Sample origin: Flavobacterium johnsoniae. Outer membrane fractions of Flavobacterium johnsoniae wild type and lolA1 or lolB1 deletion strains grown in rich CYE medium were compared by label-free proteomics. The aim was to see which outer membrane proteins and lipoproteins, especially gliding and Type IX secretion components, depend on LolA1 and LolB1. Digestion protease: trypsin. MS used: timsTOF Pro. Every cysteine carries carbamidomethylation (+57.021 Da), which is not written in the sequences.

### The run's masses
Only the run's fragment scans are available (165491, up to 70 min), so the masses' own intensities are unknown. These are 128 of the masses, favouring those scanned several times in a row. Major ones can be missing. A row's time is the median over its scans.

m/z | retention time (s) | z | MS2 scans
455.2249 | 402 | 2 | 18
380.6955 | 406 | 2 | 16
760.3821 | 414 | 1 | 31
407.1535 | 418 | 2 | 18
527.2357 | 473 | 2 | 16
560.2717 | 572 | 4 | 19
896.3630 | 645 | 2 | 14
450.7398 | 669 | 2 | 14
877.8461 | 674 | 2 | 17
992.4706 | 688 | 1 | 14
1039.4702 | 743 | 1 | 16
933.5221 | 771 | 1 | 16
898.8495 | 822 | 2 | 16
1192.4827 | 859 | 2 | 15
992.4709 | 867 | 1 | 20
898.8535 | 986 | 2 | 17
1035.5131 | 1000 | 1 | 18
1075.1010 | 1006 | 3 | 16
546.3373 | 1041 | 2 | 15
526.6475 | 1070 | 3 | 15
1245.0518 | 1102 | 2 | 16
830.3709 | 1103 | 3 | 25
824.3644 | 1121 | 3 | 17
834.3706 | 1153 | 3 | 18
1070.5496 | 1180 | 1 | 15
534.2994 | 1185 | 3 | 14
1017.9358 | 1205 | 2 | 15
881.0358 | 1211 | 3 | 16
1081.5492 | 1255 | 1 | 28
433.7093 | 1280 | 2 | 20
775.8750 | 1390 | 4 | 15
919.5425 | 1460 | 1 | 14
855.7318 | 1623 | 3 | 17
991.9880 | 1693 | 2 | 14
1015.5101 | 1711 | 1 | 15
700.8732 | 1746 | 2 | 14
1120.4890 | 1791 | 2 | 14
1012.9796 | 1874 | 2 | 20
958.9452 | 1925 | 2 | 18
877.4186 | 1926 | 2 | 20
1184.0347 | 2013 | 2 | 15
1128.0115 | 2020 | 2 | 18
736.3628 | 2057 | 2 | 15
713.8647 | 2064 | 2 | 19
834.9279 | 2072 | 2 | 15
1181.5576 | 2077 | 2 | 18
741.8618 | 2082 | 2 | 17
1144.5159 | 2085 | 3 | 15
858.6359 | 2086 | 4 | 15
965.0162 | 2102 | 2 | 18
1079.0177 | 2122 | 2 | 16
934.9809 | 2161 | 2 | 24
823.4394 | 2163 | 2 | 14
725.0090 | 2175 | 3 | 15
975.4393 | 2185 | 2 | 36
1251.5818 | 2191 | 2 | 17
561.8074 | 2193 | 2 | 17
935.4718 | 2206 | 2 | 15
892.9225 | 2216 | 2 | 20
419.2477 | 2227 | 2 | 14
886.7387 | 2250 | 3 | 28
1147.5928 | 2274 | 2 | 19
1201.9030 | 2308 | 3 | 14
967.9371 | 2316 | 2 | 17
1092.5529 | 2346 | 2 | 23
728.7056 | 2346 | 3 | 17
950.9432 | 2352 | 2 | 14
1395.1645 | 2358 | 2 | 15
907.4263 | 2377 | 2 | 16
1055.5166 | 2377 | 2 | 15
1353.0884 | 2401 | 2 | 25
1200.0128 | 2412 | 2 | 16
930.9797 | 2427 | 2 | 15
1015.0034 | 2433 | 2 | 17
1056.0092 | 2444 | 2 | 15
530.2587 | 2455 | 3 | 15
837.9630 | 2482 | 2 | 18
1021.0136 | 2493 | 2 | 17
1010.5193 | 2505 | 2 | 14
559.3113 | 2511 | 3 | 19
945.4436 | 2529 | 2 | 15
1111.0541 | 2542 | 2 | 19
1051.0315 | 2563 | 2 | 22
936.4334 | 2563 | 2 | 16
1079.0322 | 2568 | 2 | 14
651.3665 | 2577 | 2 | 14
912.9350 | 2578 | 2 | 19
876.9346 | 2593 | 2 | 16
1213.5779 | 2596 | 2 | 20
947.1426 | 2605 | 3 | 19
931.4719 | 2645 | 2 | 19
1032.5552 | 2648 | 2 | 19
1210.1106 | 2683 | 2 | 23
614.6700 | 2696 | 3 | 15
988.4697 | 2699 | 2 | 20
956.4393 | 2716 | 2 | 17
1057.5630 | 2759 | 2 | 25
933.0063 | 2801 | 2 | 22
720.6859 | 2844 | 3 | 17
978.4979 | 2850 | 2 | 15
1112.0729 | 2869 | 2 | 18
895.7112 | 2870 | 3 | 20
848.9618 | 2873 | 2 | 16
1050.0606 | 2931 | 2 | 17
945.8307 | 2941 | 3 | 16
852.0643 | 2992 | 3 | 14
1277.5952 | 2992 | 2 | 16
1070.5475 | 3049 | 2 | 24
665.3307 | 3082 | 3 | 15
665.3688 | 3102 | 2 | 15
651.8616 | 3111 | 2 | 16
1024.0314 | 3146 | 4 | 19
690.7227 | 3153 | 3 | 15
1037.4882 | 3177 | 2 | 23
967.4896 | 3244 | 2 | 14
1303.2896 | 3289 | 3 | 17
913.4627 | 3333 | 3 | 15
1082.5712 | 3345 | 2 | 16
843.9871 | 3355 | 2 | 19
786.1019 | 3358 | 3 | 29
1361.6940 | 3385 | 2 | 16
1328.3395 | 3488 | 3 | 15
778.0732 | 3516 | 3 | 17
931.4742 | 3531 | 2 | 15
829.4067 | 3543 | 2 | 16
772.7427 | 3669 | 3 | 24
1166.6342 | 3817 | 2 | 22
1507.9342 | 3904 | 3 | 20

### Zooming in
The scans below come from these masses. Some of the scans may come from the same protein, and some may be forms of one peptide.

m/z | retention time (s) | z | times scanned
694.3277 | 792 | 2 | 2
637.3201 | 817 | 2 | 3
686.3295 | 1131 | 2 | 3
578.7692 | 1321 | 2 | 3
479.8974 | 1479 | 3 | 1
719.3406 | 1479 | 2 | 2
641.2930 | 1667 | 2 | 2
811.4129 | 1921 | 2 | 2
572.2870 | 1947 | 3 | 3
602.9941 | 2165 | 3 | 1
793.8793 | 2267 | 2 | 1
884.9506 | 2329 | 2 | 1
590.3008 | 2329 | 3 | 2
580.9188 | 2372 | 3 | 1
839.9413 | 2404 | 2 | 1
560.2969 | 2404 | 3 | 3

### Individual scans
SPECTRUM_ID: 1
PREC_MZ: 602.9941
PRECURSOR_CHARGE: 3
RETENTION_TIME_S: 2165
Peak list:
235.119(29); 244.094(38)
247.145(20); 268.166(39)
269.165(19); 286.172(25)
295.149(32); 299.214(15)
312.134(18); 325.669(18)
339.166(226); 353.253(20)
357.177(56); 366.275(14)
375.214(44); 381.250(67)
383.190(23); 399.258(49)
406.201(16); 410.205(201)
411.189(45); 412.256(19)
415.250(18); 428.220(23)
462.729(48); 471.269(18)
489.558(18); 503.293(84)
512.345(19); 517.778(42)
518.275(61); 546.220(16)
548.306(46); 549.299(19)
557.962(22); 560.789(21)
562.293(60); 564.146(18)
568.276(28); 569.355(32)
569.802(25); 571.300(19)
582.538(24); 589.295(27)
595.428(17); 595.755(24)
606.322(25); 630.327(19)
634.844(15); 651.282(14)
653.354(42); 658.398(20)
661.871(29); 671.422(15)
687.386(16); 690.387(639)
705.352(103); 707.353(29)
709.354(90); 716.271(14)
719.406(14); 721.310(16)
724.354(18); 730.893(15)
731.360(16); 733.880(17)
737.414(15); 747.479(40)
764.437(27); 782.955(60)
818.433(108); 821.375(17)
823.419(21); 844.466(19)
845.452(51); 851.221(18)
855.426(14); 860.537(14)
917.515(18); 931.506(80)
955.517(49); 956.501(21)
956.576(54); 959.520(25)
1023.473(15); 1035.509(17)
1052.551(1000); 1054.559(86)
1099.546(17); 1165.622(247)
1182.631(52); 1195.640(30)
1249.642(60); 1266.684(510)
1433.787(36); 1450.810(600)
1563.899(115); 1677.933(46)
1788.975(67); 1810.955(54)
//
Candidate: ENLALTLPHLSDAERK (confident, 99%)
Source protein: KDO2-lipid IV(A) lauroyltransferase (SAMN05444388_11431, A0A1M5UKN0)
Peak assignments: 1052.551 (y9), 690.387 (y12++), 1450.810 (y13), 1266.684 (y11), 1165.622 (y10), 339.166 (b3-H2O), 410.205 (b4-H2O), 1563.899 (y14), 818.433 (y7), 705.352 (y6), 503.293 (y4), 1249.642 (y11-NH3), 357.177 (b3), 399.258 (int(LALT)), 1677.933 (y15), 411.189 (b4-NH3), 517.778 (y9-H2O++), 244.094 (b2), 1433.787 (y13-NH3), 235.119 (int(PH)), 428.220 (b4), 412.256 (int(NLAL)), 1035.509 (y9-NH3), 737.414 (b7-H2O)

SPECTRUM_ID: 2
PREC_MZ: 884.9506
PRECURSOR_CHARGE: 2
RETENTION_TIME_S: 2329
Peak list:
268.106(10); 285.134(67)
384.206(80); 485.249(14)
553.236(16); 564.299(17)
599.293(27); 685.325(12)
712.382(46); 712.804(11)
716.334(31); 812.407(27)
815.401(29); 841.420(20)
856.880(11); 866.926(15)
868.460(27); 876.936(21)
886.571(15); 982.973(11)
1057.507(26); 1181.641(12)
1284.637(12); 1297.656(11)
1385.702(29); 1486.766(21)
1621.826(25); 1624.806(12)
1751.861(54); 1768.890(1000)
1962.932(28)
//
Candidate: FHVTNIELVQDYYK (confident, 99%)
Source protein: KDO2-lipid IV(A) lauroyltransferase (SAMN05444388_11431, A0A1M5UKN0)
Peak assignments: 1768.890 (prec), 384.206 (b3), 285.134 (b2), 712.382 (b6), 716.334 (y5), 1385.702 (y11), 815.401 (y6), 599.293 (b5), 1057.507 (y8), 1621.826 (y13), 841.420 (b7), 485.249 (b4), 1181.641 (b10), 1284.637 (y10)

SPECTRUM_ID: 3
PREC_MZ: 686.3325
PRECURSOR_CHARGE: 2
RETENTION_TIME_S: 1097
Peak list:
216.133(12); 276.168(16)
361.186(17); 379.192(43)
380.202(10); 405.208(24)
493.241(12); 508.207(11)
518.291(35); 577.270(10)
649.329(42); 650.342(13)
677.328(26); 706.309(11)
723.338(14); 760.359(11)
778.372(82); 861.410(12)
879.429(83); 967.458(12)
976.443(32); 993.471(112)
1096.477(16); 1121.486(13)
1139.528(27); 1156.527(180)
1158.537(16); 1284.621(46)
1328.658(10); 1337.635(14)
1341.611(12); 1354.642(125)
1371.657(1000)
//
Candidate: SKYNTEMIETR (confident, 99%)
Source protein: KDO2-lipid IV(A) lauroyltransferase (SAMN05444388_11431, A0A1M5UKN0)
Peak assignments: 1371.657 (prec), 1156.527 (y9), 993.471 (y8), 879.429 (y7), 778.372 (y6), 1284.621 (y10), 379.192 (b3), 649.329 (y5), 518.291 (y4), 976.443 (y8-NH3), 677.328 (prec-H2O++), 405.208 (y3), 361.186 (b3-H2O), 276.168 (y2), 1096.477 (b9), 723.338 (b6), 861.410 (y7-H2O), 967.458 (b8), 493.241 (b4), 216.133 (b2), 706.309 (b6-NH3), 760.359 (y6-H2O), 577.270 (b5-NH3)

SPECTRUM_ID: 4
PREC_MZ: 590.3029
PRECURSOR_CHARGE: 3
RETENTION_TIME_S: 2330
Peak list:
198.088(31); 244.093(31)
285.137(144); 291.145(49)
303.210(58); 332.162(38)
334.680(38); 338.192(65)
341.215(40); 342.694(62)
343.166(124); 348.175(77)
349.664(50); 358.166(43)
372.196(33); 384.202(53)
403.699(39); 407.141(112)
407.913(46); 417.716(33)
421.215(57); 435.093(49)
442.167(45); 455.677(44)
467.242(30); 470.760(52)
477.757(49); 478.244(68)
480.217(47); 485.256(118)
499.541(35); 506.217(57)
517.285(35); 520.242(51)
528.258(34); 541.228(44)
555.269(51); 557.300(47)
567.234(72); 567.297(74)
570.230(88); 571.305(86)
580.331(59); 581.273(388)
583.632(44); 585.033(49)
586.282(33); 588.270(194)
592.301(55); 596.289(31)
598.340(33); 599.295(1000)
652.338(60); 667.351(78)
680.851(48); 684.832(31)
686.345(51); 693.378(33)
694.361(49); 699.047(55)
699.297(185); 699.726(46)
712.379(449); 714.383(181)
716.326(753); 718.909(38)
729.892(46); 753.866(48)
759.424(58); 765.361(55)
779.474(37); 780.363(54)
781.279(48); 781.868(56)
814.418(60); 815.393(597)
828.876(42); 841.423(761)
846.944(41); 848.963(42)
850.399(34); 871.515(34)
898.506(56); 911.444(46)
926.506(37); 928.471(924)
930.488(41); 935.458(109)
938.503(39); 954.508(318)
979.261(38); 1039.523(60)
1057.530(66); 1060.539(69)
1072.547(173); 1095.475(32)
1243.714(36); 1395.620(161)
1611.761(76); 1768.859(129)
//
Same neutral mass as scan 2, at another charge and at about the same time. Shared peaks include that scan's b3, b4, b5, b6, b7, y5, y6 and y8.
Candidate: FHVTNIELVQDYYK (confident, 99%)
Source protein: KDO2-lipid IV(A) lauroyltransferase (SAMN05444388_11431, A0A1M5UKN0)
Peak assignments: 599.295 (b5), 928.471 (y7), 841.423 (b7), 716.326 (y5), 815.393 (y6), 712.379 (b6), 954.508 (b8), 588.270 (y4), 699.297 (y5-NH3), 285.137 (b2), 485.256 (b4), 348.175 (b6-NH3++), 1057.530 (y8), 1039.523 (y8-H2O), 421.215 (b7++), 384.202 (b3), 349.664 (y5-H2O++), 694.361 (b6-H2O), 291.145 (b5-H2O++), 477.757 (b8++), 911.444 (y7-NH3), 926.506 (a8), 244.093 (int(QD)), 684.832 (y11-NH3++), 467.242 (b4-H2O)

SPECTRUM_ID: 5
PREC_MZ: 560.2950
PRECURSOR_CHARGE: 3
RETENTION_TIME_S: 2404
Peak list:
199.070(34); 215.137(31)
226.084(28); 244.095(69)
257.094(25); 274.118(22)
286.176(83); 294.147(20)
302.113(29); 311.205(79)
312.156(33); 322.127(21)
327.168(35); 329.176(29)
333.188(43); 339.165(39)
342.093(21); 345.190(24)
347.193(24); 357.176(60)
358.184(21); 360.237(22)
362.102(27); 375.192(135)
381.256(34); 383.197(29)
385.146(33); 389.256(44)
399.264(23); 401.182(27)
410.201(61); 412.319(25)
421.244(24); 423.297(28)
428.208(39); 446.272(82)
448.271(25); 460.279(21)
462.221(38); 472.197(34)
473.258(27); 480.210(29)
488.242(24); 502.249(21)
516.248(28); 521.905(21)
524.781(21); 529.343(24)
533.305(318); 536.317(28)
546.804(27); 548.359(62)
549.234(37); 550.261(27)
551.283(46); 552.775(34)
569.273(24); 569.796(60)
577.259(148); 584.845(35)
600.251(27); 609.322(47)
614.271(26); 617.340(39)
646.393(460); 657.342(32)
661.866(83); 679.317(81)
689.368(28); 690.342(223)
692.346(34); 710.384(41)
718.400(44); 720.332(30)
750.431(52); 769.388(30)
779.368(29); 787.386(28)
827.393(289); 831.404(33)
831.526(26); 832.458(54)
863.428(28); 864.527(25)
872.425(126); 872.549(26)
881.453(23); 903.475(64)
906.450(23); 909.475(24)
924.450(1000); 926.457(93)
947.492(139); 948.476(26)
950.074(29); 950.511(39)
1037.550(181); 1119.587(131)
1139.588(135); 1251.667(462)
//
Against scan 1, the neutral mass is about 128.10 Da lighter. Shared peaks include that scan's b2 and b3. Shifted by that mass: that scan's y4 to 375.192 (y3 here), y6 to 577.259 (y5 here), y7 to 690.342 (y6 here), y9 to 924.450 (y8 here).
Candidate: ENLALTLPHLSDAER (confident, 99%)
Source protein: KDO2-lipid IV(A) lauroyltransferase (SAMN05444388_11431, A0A1M5UKN0)
Peak assignments: 924.450 (y8), 1251.667 (y11), 827.393 (y7), 690.342 (y6), 1037.550 (y9), 577.259 (y5), 375.192 (y3), 286.176 (int(ALT)), 661.866 (y12++), 244.095 (b2), 410.201 (b4-H2O), 569.796 (y10++), 357.176 (b3), 718.400 (y13++), 617.340 (y11-H2O++), 428.208 (b4), 339.165 (b3-H2O), 215.137 (int(LT)), 329.176 (a3), 226.084 (b2-H2O), 550.261 (int(PHLSD)), 906.450 (y8-H2O)

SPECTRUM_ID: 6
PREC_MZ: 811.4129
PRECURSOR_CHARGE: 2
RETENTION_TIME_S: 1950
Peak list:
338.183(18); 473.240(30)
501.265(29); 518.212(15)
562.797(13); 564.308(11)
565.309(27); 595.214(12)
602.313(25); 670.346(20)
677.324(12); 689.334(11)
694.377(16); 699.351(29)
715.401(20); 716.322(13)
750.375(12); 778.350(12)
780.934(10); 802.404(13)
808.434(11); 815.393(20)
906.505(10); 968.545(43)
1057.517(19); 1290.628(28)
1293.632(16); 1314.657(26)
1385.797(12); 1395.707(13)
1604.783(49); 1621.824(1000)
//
Relative to scan 2, this peptide measures about 147.08 Da lighter. Recurring here: that scan's y5, y6 and y8. Moved by the same mass: that scan's b4 to 338.183 (b3 here), b6 to 565.309 (b5 here).
Candidate: HVTNIELVQDYYK (fairly confident, 90%)
Source protein: KDO2-lipid IV(A) lauroyltransferase (SAMN05444388_11431, A0A1M5UKN0)
Peak assignments: 1621.824 (prec), 473.240 (y3), 565.309 (b5), 815.393 (y6), 1057.517 (y8), 338.183 (b3), 716.322 (y5), 802.404 (prec-H2O++), 677.324 (b6-NH3), 906.505 (b8)

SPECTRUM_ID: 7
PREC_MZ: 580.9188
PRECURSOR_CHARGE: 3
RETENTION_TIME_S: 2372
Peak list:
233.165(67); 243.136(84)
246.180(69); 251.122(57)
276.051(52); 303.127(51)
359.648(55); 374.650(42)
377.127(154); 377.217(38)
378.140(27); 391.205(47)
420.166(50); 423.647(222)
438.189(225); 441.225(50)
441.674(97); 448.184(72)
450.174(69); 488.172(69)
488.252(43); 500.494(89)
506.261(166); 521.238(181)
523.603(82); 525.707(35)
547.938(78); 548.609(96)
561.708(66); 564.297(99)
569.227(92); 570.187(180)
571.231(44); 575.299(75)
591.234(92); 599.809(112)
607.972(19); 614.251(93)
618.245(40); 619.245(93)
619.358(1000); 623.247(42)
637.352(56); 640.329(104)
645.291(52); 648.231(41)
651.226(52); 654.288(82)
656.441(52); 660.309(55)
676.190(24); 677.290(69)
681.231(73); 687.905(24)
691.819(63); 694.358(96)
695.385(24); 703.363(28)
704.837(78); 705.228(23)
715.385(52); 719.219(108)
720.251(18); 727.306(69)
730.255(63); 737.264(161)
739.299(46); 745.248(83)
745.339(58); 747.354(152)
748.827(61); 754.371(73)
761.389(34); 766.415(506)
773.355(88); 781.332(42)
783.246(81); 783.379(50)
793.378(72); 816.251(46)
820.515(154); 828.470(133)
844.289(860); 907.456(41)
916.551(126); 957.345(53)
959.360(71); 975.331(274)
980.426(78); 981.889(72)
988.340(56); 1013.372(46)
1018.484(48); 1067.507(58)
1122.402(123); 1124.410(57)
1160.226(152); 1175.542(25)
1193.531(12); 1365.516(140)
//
Candidate: YHHMCDMFLEMVK (confident, 99%)
Source protein: KDO2-lipid IV(A) lauroyltransferase (SAMN05444388_11431, A0A1M5UKN0)
Peak assignments: 619.358 (y5), 844.289 (b6), 766.415 (y6), 975.331 (b7), 438.189 (b3), 506.261 (y4), 1122.402 (b8), 569.227 (b4), 488.172 (b7++), 246.180 (y2), 561.708 (b8++), 488.252 (y4-H2O), 618.245 (b9++), 377.217 (y3)

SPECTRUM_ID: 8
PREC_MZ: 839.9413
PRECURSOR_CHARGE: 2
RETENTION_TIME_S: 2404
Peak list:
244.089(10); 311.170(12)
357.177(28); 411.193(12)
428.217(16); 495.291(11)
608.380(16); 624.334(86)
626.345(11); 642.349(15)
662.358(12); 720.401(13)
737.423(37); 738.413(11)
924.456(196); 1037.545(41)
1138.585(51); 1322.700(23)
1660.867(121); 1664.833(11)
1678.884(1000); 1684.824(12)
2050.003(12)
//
Same neutral mass as scan 5, in a different charge state and at about the same time. The peaks in common include that scan's b2, b3, b4, y8 and y9.
Candidate: ENLALTLPHLSDAER (fairly confident, 90%)
Source protein: KDO2-lipid IV(A) lauroyltransferase (SAMN05444388_11431, A0A1M5UKN0)
Peak assignments: 1678.884 (prec), 924.456 (y8), 624.334 (b6-H2O), 1138.585 (y10), 1037.545 (y9), 737.423 (b7-H2O), 357.177 (b3), 1322.700 (y12), 428.217 (b4), 642.349 (b6), 411.193 (b4-NH3), 738.413 (b7-NH3), 626.345 (y11++), 244.089 (b2)

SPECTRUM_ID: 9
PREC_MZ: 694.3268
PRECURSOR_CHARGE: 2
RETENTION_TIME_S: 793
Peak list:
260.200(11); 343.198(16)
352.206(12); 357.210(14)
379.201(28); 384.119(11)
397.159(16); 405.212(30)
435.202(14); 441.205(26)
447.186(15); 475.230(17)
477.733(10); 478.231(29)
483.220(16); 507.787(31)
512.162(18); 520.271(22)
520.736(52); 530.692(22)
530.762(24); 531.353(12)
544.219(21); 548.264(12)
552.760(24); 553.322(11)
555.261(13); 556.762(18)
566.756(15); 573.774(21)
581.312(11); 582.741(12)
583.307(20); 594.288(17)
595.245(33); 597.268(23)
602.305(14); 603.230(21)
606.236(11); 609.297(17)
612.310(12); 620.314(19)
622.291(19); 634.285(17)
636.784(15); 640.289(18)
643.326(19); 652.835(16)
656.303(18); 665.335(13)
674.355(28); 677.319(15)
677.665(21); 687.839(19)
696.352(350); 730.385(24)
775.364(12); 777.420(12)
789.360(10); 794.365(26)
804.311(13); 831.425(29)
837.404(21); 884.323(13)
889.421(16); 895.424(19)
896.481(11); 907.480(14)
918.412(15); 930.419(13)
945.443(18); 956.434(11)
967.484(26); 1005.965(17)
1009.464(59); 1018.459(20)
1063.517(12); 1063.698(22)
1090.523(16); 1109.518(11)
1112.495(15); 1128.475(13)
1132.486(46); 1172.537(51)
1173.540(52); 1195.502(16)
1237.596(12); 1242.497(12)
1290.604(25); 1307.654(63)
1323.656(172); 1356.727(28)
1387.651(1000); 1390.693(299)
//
Against scan 3, this peptide measures about 15.99 Da heavier. The peaks in common include that scan's b3 and y3. Moved by the same mass: that scan's y6 to 794.365, y7 to 895.424, y8 to 1009.464, y9 to 1172.537.
Candidate: SKYNTEM[+15.9949]IETR (fairly confident, 90%)
Source protein: KDO2-lipid IV(A) lauroyltransferase (SAMN05444388_11431, A0A1M5UKN0)
Peak assignments: 1387.651 (prec), 1009.464 (y8), 1173.540 (y9 iso1), 1172.537 (y9), 405.212 (y3), 831.425 (y7-CH4SO), 379.201 (b3), 794.365 (y6), 895.424 (y7), 556.762 (b9++), 475.230 (b4-H2O), 594.288 (b5), 483.220 (b8-H2O++), 1112.495 (b9), 665.335 (y5)

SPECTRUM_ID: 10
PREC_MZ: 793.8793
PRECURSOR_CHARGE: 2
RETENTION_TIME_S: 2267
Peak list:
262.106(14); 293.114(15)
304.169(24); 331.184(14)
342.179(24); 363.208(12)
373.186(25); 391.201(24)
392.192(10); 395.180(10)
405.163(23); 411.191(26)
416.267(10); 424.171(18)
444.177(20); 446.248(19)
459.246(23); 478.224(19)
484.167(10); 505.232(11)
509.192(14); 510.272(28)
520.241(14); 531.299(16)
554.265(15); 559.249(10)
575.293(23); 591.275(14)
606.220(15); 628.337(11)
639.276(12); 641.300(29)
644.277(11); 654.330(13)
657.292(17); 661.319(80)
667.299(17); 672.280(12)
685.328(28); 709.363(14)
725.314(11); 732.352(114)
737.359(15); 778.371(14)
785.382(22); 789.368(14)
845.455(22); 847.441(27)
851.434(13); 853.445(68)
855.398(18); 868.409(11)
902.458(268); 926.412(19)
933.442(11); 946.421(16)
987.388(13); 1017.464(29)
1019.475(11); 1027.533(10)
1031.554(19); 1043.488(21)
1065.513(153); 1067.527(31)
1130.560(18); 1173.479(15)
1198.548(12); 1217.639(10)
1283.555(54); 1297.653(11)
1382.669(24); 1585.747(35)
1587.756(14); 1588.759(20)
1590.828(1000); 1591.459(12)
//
Candidate: GFVSMYGLASDQSPK (confident, 99%)
Source protein: KDO2-lipid IV(A) lauroyltransferase (SAMN05444388_11431, A0A1M5UKN0)
Peak assignments: 902.458 (y9), 1065.513 (y10), 732.352 (y7), 661.319 (y6), 373.186 (b4-H2O), 391.201 (b4), 304.169 (b3), 1382.669 (y13), 785.382 (prec-NH3++), 855.398 (b8), 667.299 (b6-H2O), 644.277 (y6-NH3)

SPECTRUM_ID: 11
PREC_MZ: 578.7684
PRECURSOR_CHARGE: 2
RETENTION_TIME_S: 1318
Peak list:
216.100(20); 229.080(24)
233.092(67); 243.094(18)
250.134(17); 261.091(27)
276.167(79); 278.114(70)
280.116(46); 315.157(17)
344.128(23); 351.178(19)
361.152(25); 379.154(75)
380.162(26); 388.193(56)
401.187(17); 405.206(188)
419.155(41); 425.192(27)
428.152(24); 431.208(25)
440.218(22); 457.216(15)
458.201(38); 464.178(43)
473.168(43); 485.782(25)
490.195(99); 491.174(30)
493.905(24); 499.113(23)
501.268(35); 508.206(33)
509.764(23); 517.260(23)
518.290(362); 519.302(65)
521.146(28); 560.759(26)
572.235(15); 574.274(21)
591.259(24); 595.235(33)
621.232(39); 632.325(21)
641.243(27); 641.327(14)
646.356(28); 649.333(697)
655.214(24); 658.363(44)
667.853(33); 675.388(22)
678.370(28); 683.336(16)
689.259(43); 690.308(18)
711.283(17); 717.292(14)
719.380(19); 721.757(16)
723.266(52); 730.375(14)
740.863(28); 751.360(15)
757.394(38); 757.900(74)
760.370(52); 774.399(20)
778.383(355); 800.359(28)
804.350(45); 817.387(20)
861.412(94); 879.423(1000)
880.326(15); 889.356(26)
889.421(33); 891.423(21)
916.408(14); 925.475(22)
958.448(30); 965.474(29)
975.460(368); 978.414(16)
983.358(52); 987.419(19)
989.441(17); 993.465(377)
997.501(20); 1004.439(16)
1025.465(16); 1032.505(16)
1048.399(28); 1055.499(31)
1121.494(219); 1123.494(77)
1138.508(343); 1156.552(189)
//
Compared with scan 3, the neutral mass is about 215.13 Da lighter. The peaks in common include that scan's y2, y3, y4, y5, y6, y7 and y8. Shifted by that mass: scan 3's b4 to 278.114 (b2 here), b6 to 508.206 (b4 here).
Candidate: YNTEMIETR (confident, 99%)
Source protein: KDO2-lipid IV(A) lauroyltransferase (SAMN05444388_11431, A0A1M5UKN0)
Peak assignments: 879.423 (y7), 649.333 (y5), 993.465 (y8), 975.460 (y8-H2O), 518.290 (y4), 778.383 (y6), 405.206 (y3), 490.195 (b4-H2O), 861.412 (y7-H2O), 276.167 (y2), 379.154 (b3), 278.114 (b2), 760.370 (y6-H2O), 621.232 (b5-H2O), 501.268 (y4-NH3), 508.206 (b4), 491.174 (b4-NH3), 261.091 (b2-NH3), 431.208 (y7-H2O++), 361.152 (b3-H2O), 440.218 (y7++)

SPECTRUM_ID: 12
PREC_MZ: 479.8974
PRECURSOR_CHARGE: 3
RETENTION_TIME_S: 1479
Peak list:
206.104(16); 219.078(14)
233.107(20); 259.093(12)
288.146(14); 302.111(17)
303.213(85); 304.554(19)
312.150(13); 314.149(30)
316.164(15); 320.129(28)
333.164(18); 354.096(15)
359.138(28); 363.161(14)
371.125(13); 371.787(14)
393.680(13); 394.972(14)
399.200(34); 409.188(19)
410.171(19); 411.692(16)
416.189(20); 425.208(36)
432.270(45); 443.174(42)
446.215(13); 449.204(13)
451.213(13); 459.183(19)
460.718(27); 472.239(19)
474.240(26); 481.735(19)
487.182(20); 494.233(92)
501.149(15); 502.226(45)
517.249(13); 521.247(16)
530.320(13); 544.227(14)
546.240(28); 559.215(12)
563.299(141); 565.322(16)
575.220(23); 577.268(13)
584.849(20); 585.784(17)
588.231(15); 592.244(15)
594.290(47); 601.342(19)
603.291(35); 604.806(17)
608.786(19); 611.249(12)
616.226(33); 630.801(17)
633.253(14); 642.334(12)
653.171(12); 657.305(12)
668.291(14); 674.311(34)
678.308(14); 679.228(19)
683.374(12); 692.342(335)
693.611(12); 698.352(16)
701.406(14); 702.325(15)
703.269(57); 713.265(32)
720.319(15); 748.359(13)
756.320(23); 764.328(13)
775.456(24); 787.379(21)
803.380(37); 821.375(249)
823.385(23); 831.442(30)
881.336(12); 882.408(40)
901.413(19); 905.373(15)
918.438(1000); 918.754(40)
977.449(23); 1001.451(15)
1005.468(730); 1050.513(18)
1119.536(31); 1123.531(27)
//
Candidate: TMSISPEEMEKR (confident, 99%)
Source protein: KDO2-lipid IV(A) lauroyltransferase (SAMN05444388_11431, A0A1M5UKN0)
Peak assignments: 918.438 (y7), 1005.468 (y8), 692.342 (y5), 821.375 (y6), 563.299 (y4), 494.233 (y8-H2O++), 303.213 (y2), 594.290 (y10-H2O++), 803.380 (y6-H2O), 603.291 (y10++), 616.226 (int(PEEME)), 320.129 (b3), 901.413 (y7-NH3), 219.078 (int(MS)), 446.215 (y11+++), 451.213 (y7-NH3++), 259.093 (int(EE))

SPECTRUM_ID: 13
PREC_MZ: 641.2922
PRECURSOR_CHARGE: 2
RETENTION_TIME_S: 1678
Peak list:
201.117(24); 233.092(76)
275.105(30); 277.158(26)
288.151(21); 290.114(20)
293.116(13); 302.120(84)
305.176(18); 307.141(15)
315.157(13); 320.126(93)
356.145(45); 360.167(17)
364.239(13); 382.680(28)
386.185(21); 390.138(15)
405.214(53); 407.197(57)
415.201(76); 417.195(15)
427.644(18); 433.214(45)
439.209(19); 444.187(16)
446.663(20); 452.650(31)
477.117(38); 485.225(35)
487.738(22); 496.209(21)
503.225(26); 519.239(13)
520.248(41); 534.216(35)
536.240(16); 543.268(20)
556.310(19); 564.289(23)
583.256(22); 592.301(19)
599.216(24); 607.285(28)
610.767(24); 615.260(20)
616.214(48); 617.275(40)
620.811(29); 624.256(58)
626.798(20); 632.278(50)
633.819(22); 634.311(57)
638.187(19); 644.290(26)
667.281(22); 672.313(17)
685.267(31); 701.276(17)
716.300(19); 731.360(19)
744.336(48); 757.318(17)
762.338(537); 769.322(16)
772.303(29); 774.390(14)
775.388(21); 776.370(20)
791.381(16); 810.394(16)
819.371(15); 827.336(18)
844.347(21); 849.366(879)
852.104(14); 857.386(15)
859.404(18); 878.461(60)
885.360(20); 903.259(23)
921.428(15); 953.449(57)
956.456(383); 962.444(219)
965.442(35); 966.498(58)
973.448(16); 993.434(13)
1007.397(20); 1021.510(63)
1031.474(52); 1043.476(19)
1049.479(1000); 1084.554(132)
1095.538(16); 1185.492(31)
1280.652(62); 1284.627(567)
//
Against scan 12, the neutral mass is about 156.10 Da lighter. The peaks in common include scan 12's b3. Shifted by that mass: that scan's y4 to 407.197 (y3 here), y5 to 536.240 (y4 here), y7 to 762.338 (y6 here), y8 to 849.366 (y7 here).
Candidate: TMSISPEEMEK (confident, 99%)
Source protein: KDO2-lipid IV(A) lauroyltransferase (SAMN05444388_11431, A0A1M5UKN0)
Peak assignments: 1049.479 (y9), 849.366 (y7), 762.338 (y6), 962.444 (y8), 320.126 (b3), 302.120 (b3-H2O), 415.201 (b4-H2O), 233.092 (b2), 407.197 (y3), 405.214 (a4), 1031.474 (y9-H2O), 632.278 (prec-H2O++), 744.336 (y6-H2O), 356.145 (int(PEE)), 433.214 (b4), 520.248 (b5), 536.240 (y4), 857.386 (b8-H2O)

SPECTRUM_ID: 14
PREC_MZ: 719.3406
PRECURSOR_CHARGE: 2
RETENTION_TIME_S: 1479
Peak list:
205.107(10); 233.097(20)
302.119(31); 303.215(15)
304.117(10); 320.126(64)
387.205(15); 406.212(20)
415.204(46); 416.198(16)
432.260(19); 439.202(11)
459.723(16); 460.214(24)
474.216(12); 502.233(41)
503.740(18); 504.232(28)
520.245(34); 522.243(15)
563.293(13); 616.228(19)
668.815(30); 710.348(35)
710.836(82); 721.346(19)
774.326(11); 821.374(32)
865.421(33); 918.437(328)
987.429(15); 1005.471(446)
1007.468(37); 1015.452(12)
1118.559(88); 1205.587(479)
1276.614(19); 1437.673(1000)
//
The same neutral mass as scan 12, at another charge and at about the same time. Recurring here: scan 12's b3, y2, y4, y6, y7 and y8.
Candidate: TMSISPEEMEKR (confident, 99%)
Source protein: KDO2-lipid IV(A) lauroyltransferase (SAMN05444388_11431, A0A1M5UKN0)
Peak assignments: 1437.673 (prec), 1205.587 (y10), 1005.471 (y8), 918.437 (y7), 1118.559 (y9), 710.836 (prec-NH3++), 320.126 (b3), 415.204 (b4-H2O), 502.233 (b5-H2O), 710.348 (prec-H2O++), 520.245 (b5), 821.374 (y6), 302.119 (b3-H2O), 668.815 (y11++), 233.097 (b2), 432.260 (y3), 616.228 (int(PEEME)), 459.723 (y7++), 303.215 (y2), 563.293 (y4)

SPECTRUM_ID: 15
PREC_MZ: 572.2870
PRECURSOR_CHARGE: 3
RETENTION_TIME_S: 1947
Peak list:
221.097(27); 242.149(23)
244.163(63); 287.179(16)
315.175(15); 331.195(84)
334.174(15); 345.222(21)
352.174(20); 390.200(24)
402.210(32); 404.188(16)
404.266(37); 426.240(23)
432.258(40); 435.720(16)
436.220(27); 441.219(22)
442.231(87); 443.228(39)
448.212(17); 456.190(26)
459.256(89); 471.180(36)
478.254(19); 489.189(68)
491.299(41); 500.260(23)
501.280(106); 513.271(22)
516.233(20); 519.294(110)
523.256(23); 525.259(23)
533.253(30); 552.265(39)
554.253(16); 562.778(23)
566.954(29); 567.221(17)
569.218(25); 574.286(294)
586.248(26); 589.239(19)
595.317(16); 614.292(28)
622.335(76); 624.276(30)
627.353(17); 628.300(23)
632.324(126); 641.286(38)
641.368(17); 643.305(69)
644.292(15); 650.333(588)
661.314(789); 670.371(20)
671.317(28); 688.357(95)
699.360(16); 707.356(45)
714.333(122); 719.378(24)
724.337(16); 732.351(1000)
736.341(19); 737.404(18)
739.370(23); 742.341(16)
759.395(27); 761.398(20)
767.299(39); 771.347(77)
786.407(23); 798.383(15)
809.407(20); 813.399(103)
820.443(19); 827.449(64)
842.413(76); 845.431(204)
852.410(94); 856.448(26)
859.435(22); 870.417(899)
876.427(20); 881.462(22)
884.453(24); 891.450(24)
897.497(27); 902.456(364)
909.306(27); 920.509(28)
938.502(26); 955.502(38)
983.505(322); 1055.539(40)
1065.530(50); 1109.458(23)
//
Compared with scan 10, this peptide measures about 128.10 Da heavier. Recurring here: that scan's y6, y7, y9 and y10. Shifted by that mass: that scan's b3 to 432.258 (b4 here), b4 to 519.294 (b5 here), b8 to 983.505 (b9 here).
Candidate: KGFVSMYGLASDQSPK (confident, 99%)
Source protein: KDO2-lipid IV(A) lauroyltransferase (SAMN05444388_11431, A0A1M5UKN0)
Peak assignments: 732.351 (y7), 870.417 (b8), 661.314 (y6), 650.333 (b6), 902.456 (y9), 983.505 (b9), 574.286 (y5), 845.431 (y8), 632.324 (b6-H2O), 714.333 (y7-H2O), 519.294 (b5), 501.280 (b5-H2O), 813.399 (b7), 852.410 (b8-H2O), 459.256 (y4), 442.231 (y4-NH3), 331.195 (y3), 622.335 (a6), 643.305 (y6-H2O), 244.163 (y2), 1065.530 (y10), 491.299 (a5), 432.258 (b4), 443.228 (y9-NH3++), 955.502 (a9), 404.266 (a4), 884.453 (y9-H2O), 562.778 (b11-NH3++), 242.149 (int(GLA)), 736.341 (b14++), 435.720 (b8++), 334.174 (int(FVS)), 644.292 (y6-NH3)

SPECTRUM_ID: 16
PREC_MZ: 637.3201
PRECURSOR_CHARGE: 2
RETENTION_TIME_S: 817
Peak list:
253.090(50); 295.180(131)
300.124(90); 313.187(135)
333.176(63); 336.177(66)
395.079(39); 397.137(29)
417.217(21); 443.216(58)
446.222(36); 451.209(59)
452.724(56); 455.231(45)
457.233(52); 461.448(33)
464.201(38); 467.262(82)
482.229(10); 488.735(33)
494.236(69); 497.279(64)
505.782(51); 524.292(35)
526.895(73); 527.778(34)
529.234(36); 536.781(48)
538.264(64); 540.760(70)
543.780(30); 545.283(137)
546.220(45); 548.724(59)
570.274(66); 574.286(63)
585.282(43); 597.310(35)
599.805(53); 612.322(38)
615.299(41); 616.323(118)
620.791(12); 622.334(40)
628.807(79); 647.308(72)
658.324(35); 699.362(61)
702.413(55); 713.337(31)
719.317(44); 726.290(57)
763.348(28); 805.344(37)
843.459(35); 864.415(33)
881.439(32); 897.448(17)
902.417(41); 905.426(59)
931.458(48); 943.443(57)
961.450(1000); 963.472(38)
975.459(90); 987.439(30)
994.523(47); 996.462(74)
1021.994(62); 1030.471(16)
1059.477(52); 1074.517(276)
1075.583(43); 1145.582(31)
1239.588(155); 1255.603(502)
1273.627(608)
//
Candidate: QAIPTM[+15.9949]AQNQR (confident, 99%)
Source protein: KDO2-lipid IV(A) lauroyltransferase (SAMN05444388_11431, A0A1M5UKN0)
Peak assignments: 961.450 (y8), 1273.627 (prec), 1074.517 (y9), 545.283 (y4), 313.187 (b3), 295.180 (b3-H2O), 616.323 (y5), 628.807 (prec-NH3++), 943.443 (y8-H2O), 658.324 (b6), 864.415 (y7), 1145.582 (y10), 763.348 (y6), 417.217 (y3)

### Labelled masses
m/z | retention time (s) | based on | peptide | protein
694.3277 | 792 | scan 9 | SKYNTEM[+15.9949]IETR | KDO2-lipid IV(A) lauroyltransferase (A0A1M5UKN0)
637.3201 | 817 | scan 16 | QAIPTM[+15.9949]AQNQR | KDO2-lipid IV(A) lauroyltransferase (A0A1M5UKN0)
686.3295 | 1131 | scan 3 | SKYNTEMIETR | KDO2-lipid IV(A) lauroyltransferase (A0A1M5UKN0)
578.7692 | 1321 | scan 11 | YNTEMIETR | KDO2-lipid IV(A) lauroyltransferase (A0A1M5UKN0)
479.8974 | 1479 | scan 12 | TMSISPEEMEKR | KDO2-lipid IV(A) lauroyltransferase (A0A1M5UKN0)
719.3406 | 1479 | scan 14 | TMSISPEEMEKR | KDO2-lipid IV(A) lauroyltransferase (A0A1M5UKN0)
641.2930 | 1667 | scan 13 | TMSISPEEMEK | KDO2-lipid IV(A) lauroyltransferase (A0A1M5UKN0)
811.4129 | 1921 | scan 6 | HVTNIELVQDYYK | KDO2-lipid IV(A) lauroyltransferase (A0A1M5UKN0)
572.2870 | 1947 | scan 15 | KGFVSMYGLASDQSPK | KDO2-lipid IV(A) lauroyltransferase (A0A1M5UKN0)
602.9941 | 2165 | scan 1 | ENLALTLPHLSDAERK | KDO2-lipid IV(A) lauroyltransferase (A0A1M5UKN0)
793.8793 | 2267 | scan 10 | GFVSMYGLASDQSPK | KDO2-lipid IV(A) lauroyltransferase (A0A1M5UKN0)
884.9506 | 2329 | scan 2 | FHVTNIELVQDYYK | KDO2-lipid IV(A) lauroyltransferase (A0A1M5UKN0)
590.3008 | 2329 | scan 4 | FHVTNIELVQDYYK | KDO2-lipid IV(A) lauroyltransferase (A0A1M5UKN0)
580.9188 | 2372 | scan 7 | YHHMCDMFLEMVK | KDO2-lipid IV(A) lauroyltransferase (A0A1M5UKN0)
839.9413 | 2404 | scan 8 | ENLALTLPHLSDAER | KDO2-lipid IV(A) lauroyltransferase (A0A1M5UKN0)
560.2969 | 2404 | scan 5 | ENLALTLPHLSDAER | KDO2-lipid IV(A) lauroyltransferase (A0A1M5UKN0)

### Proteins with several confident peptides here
- Scans 1, 2, 3, 4, 5, 6, 7, 8, 9, 10, 11, 12, 13, 14, 15 and 16: 12 peptides of KDO2-lipid IV(A) lauroyltransferase (SAMN05444388_11431, A0A1M5UKN0). These scans cover residues 48-63, 70-108 and 158-195 of its 290 residues.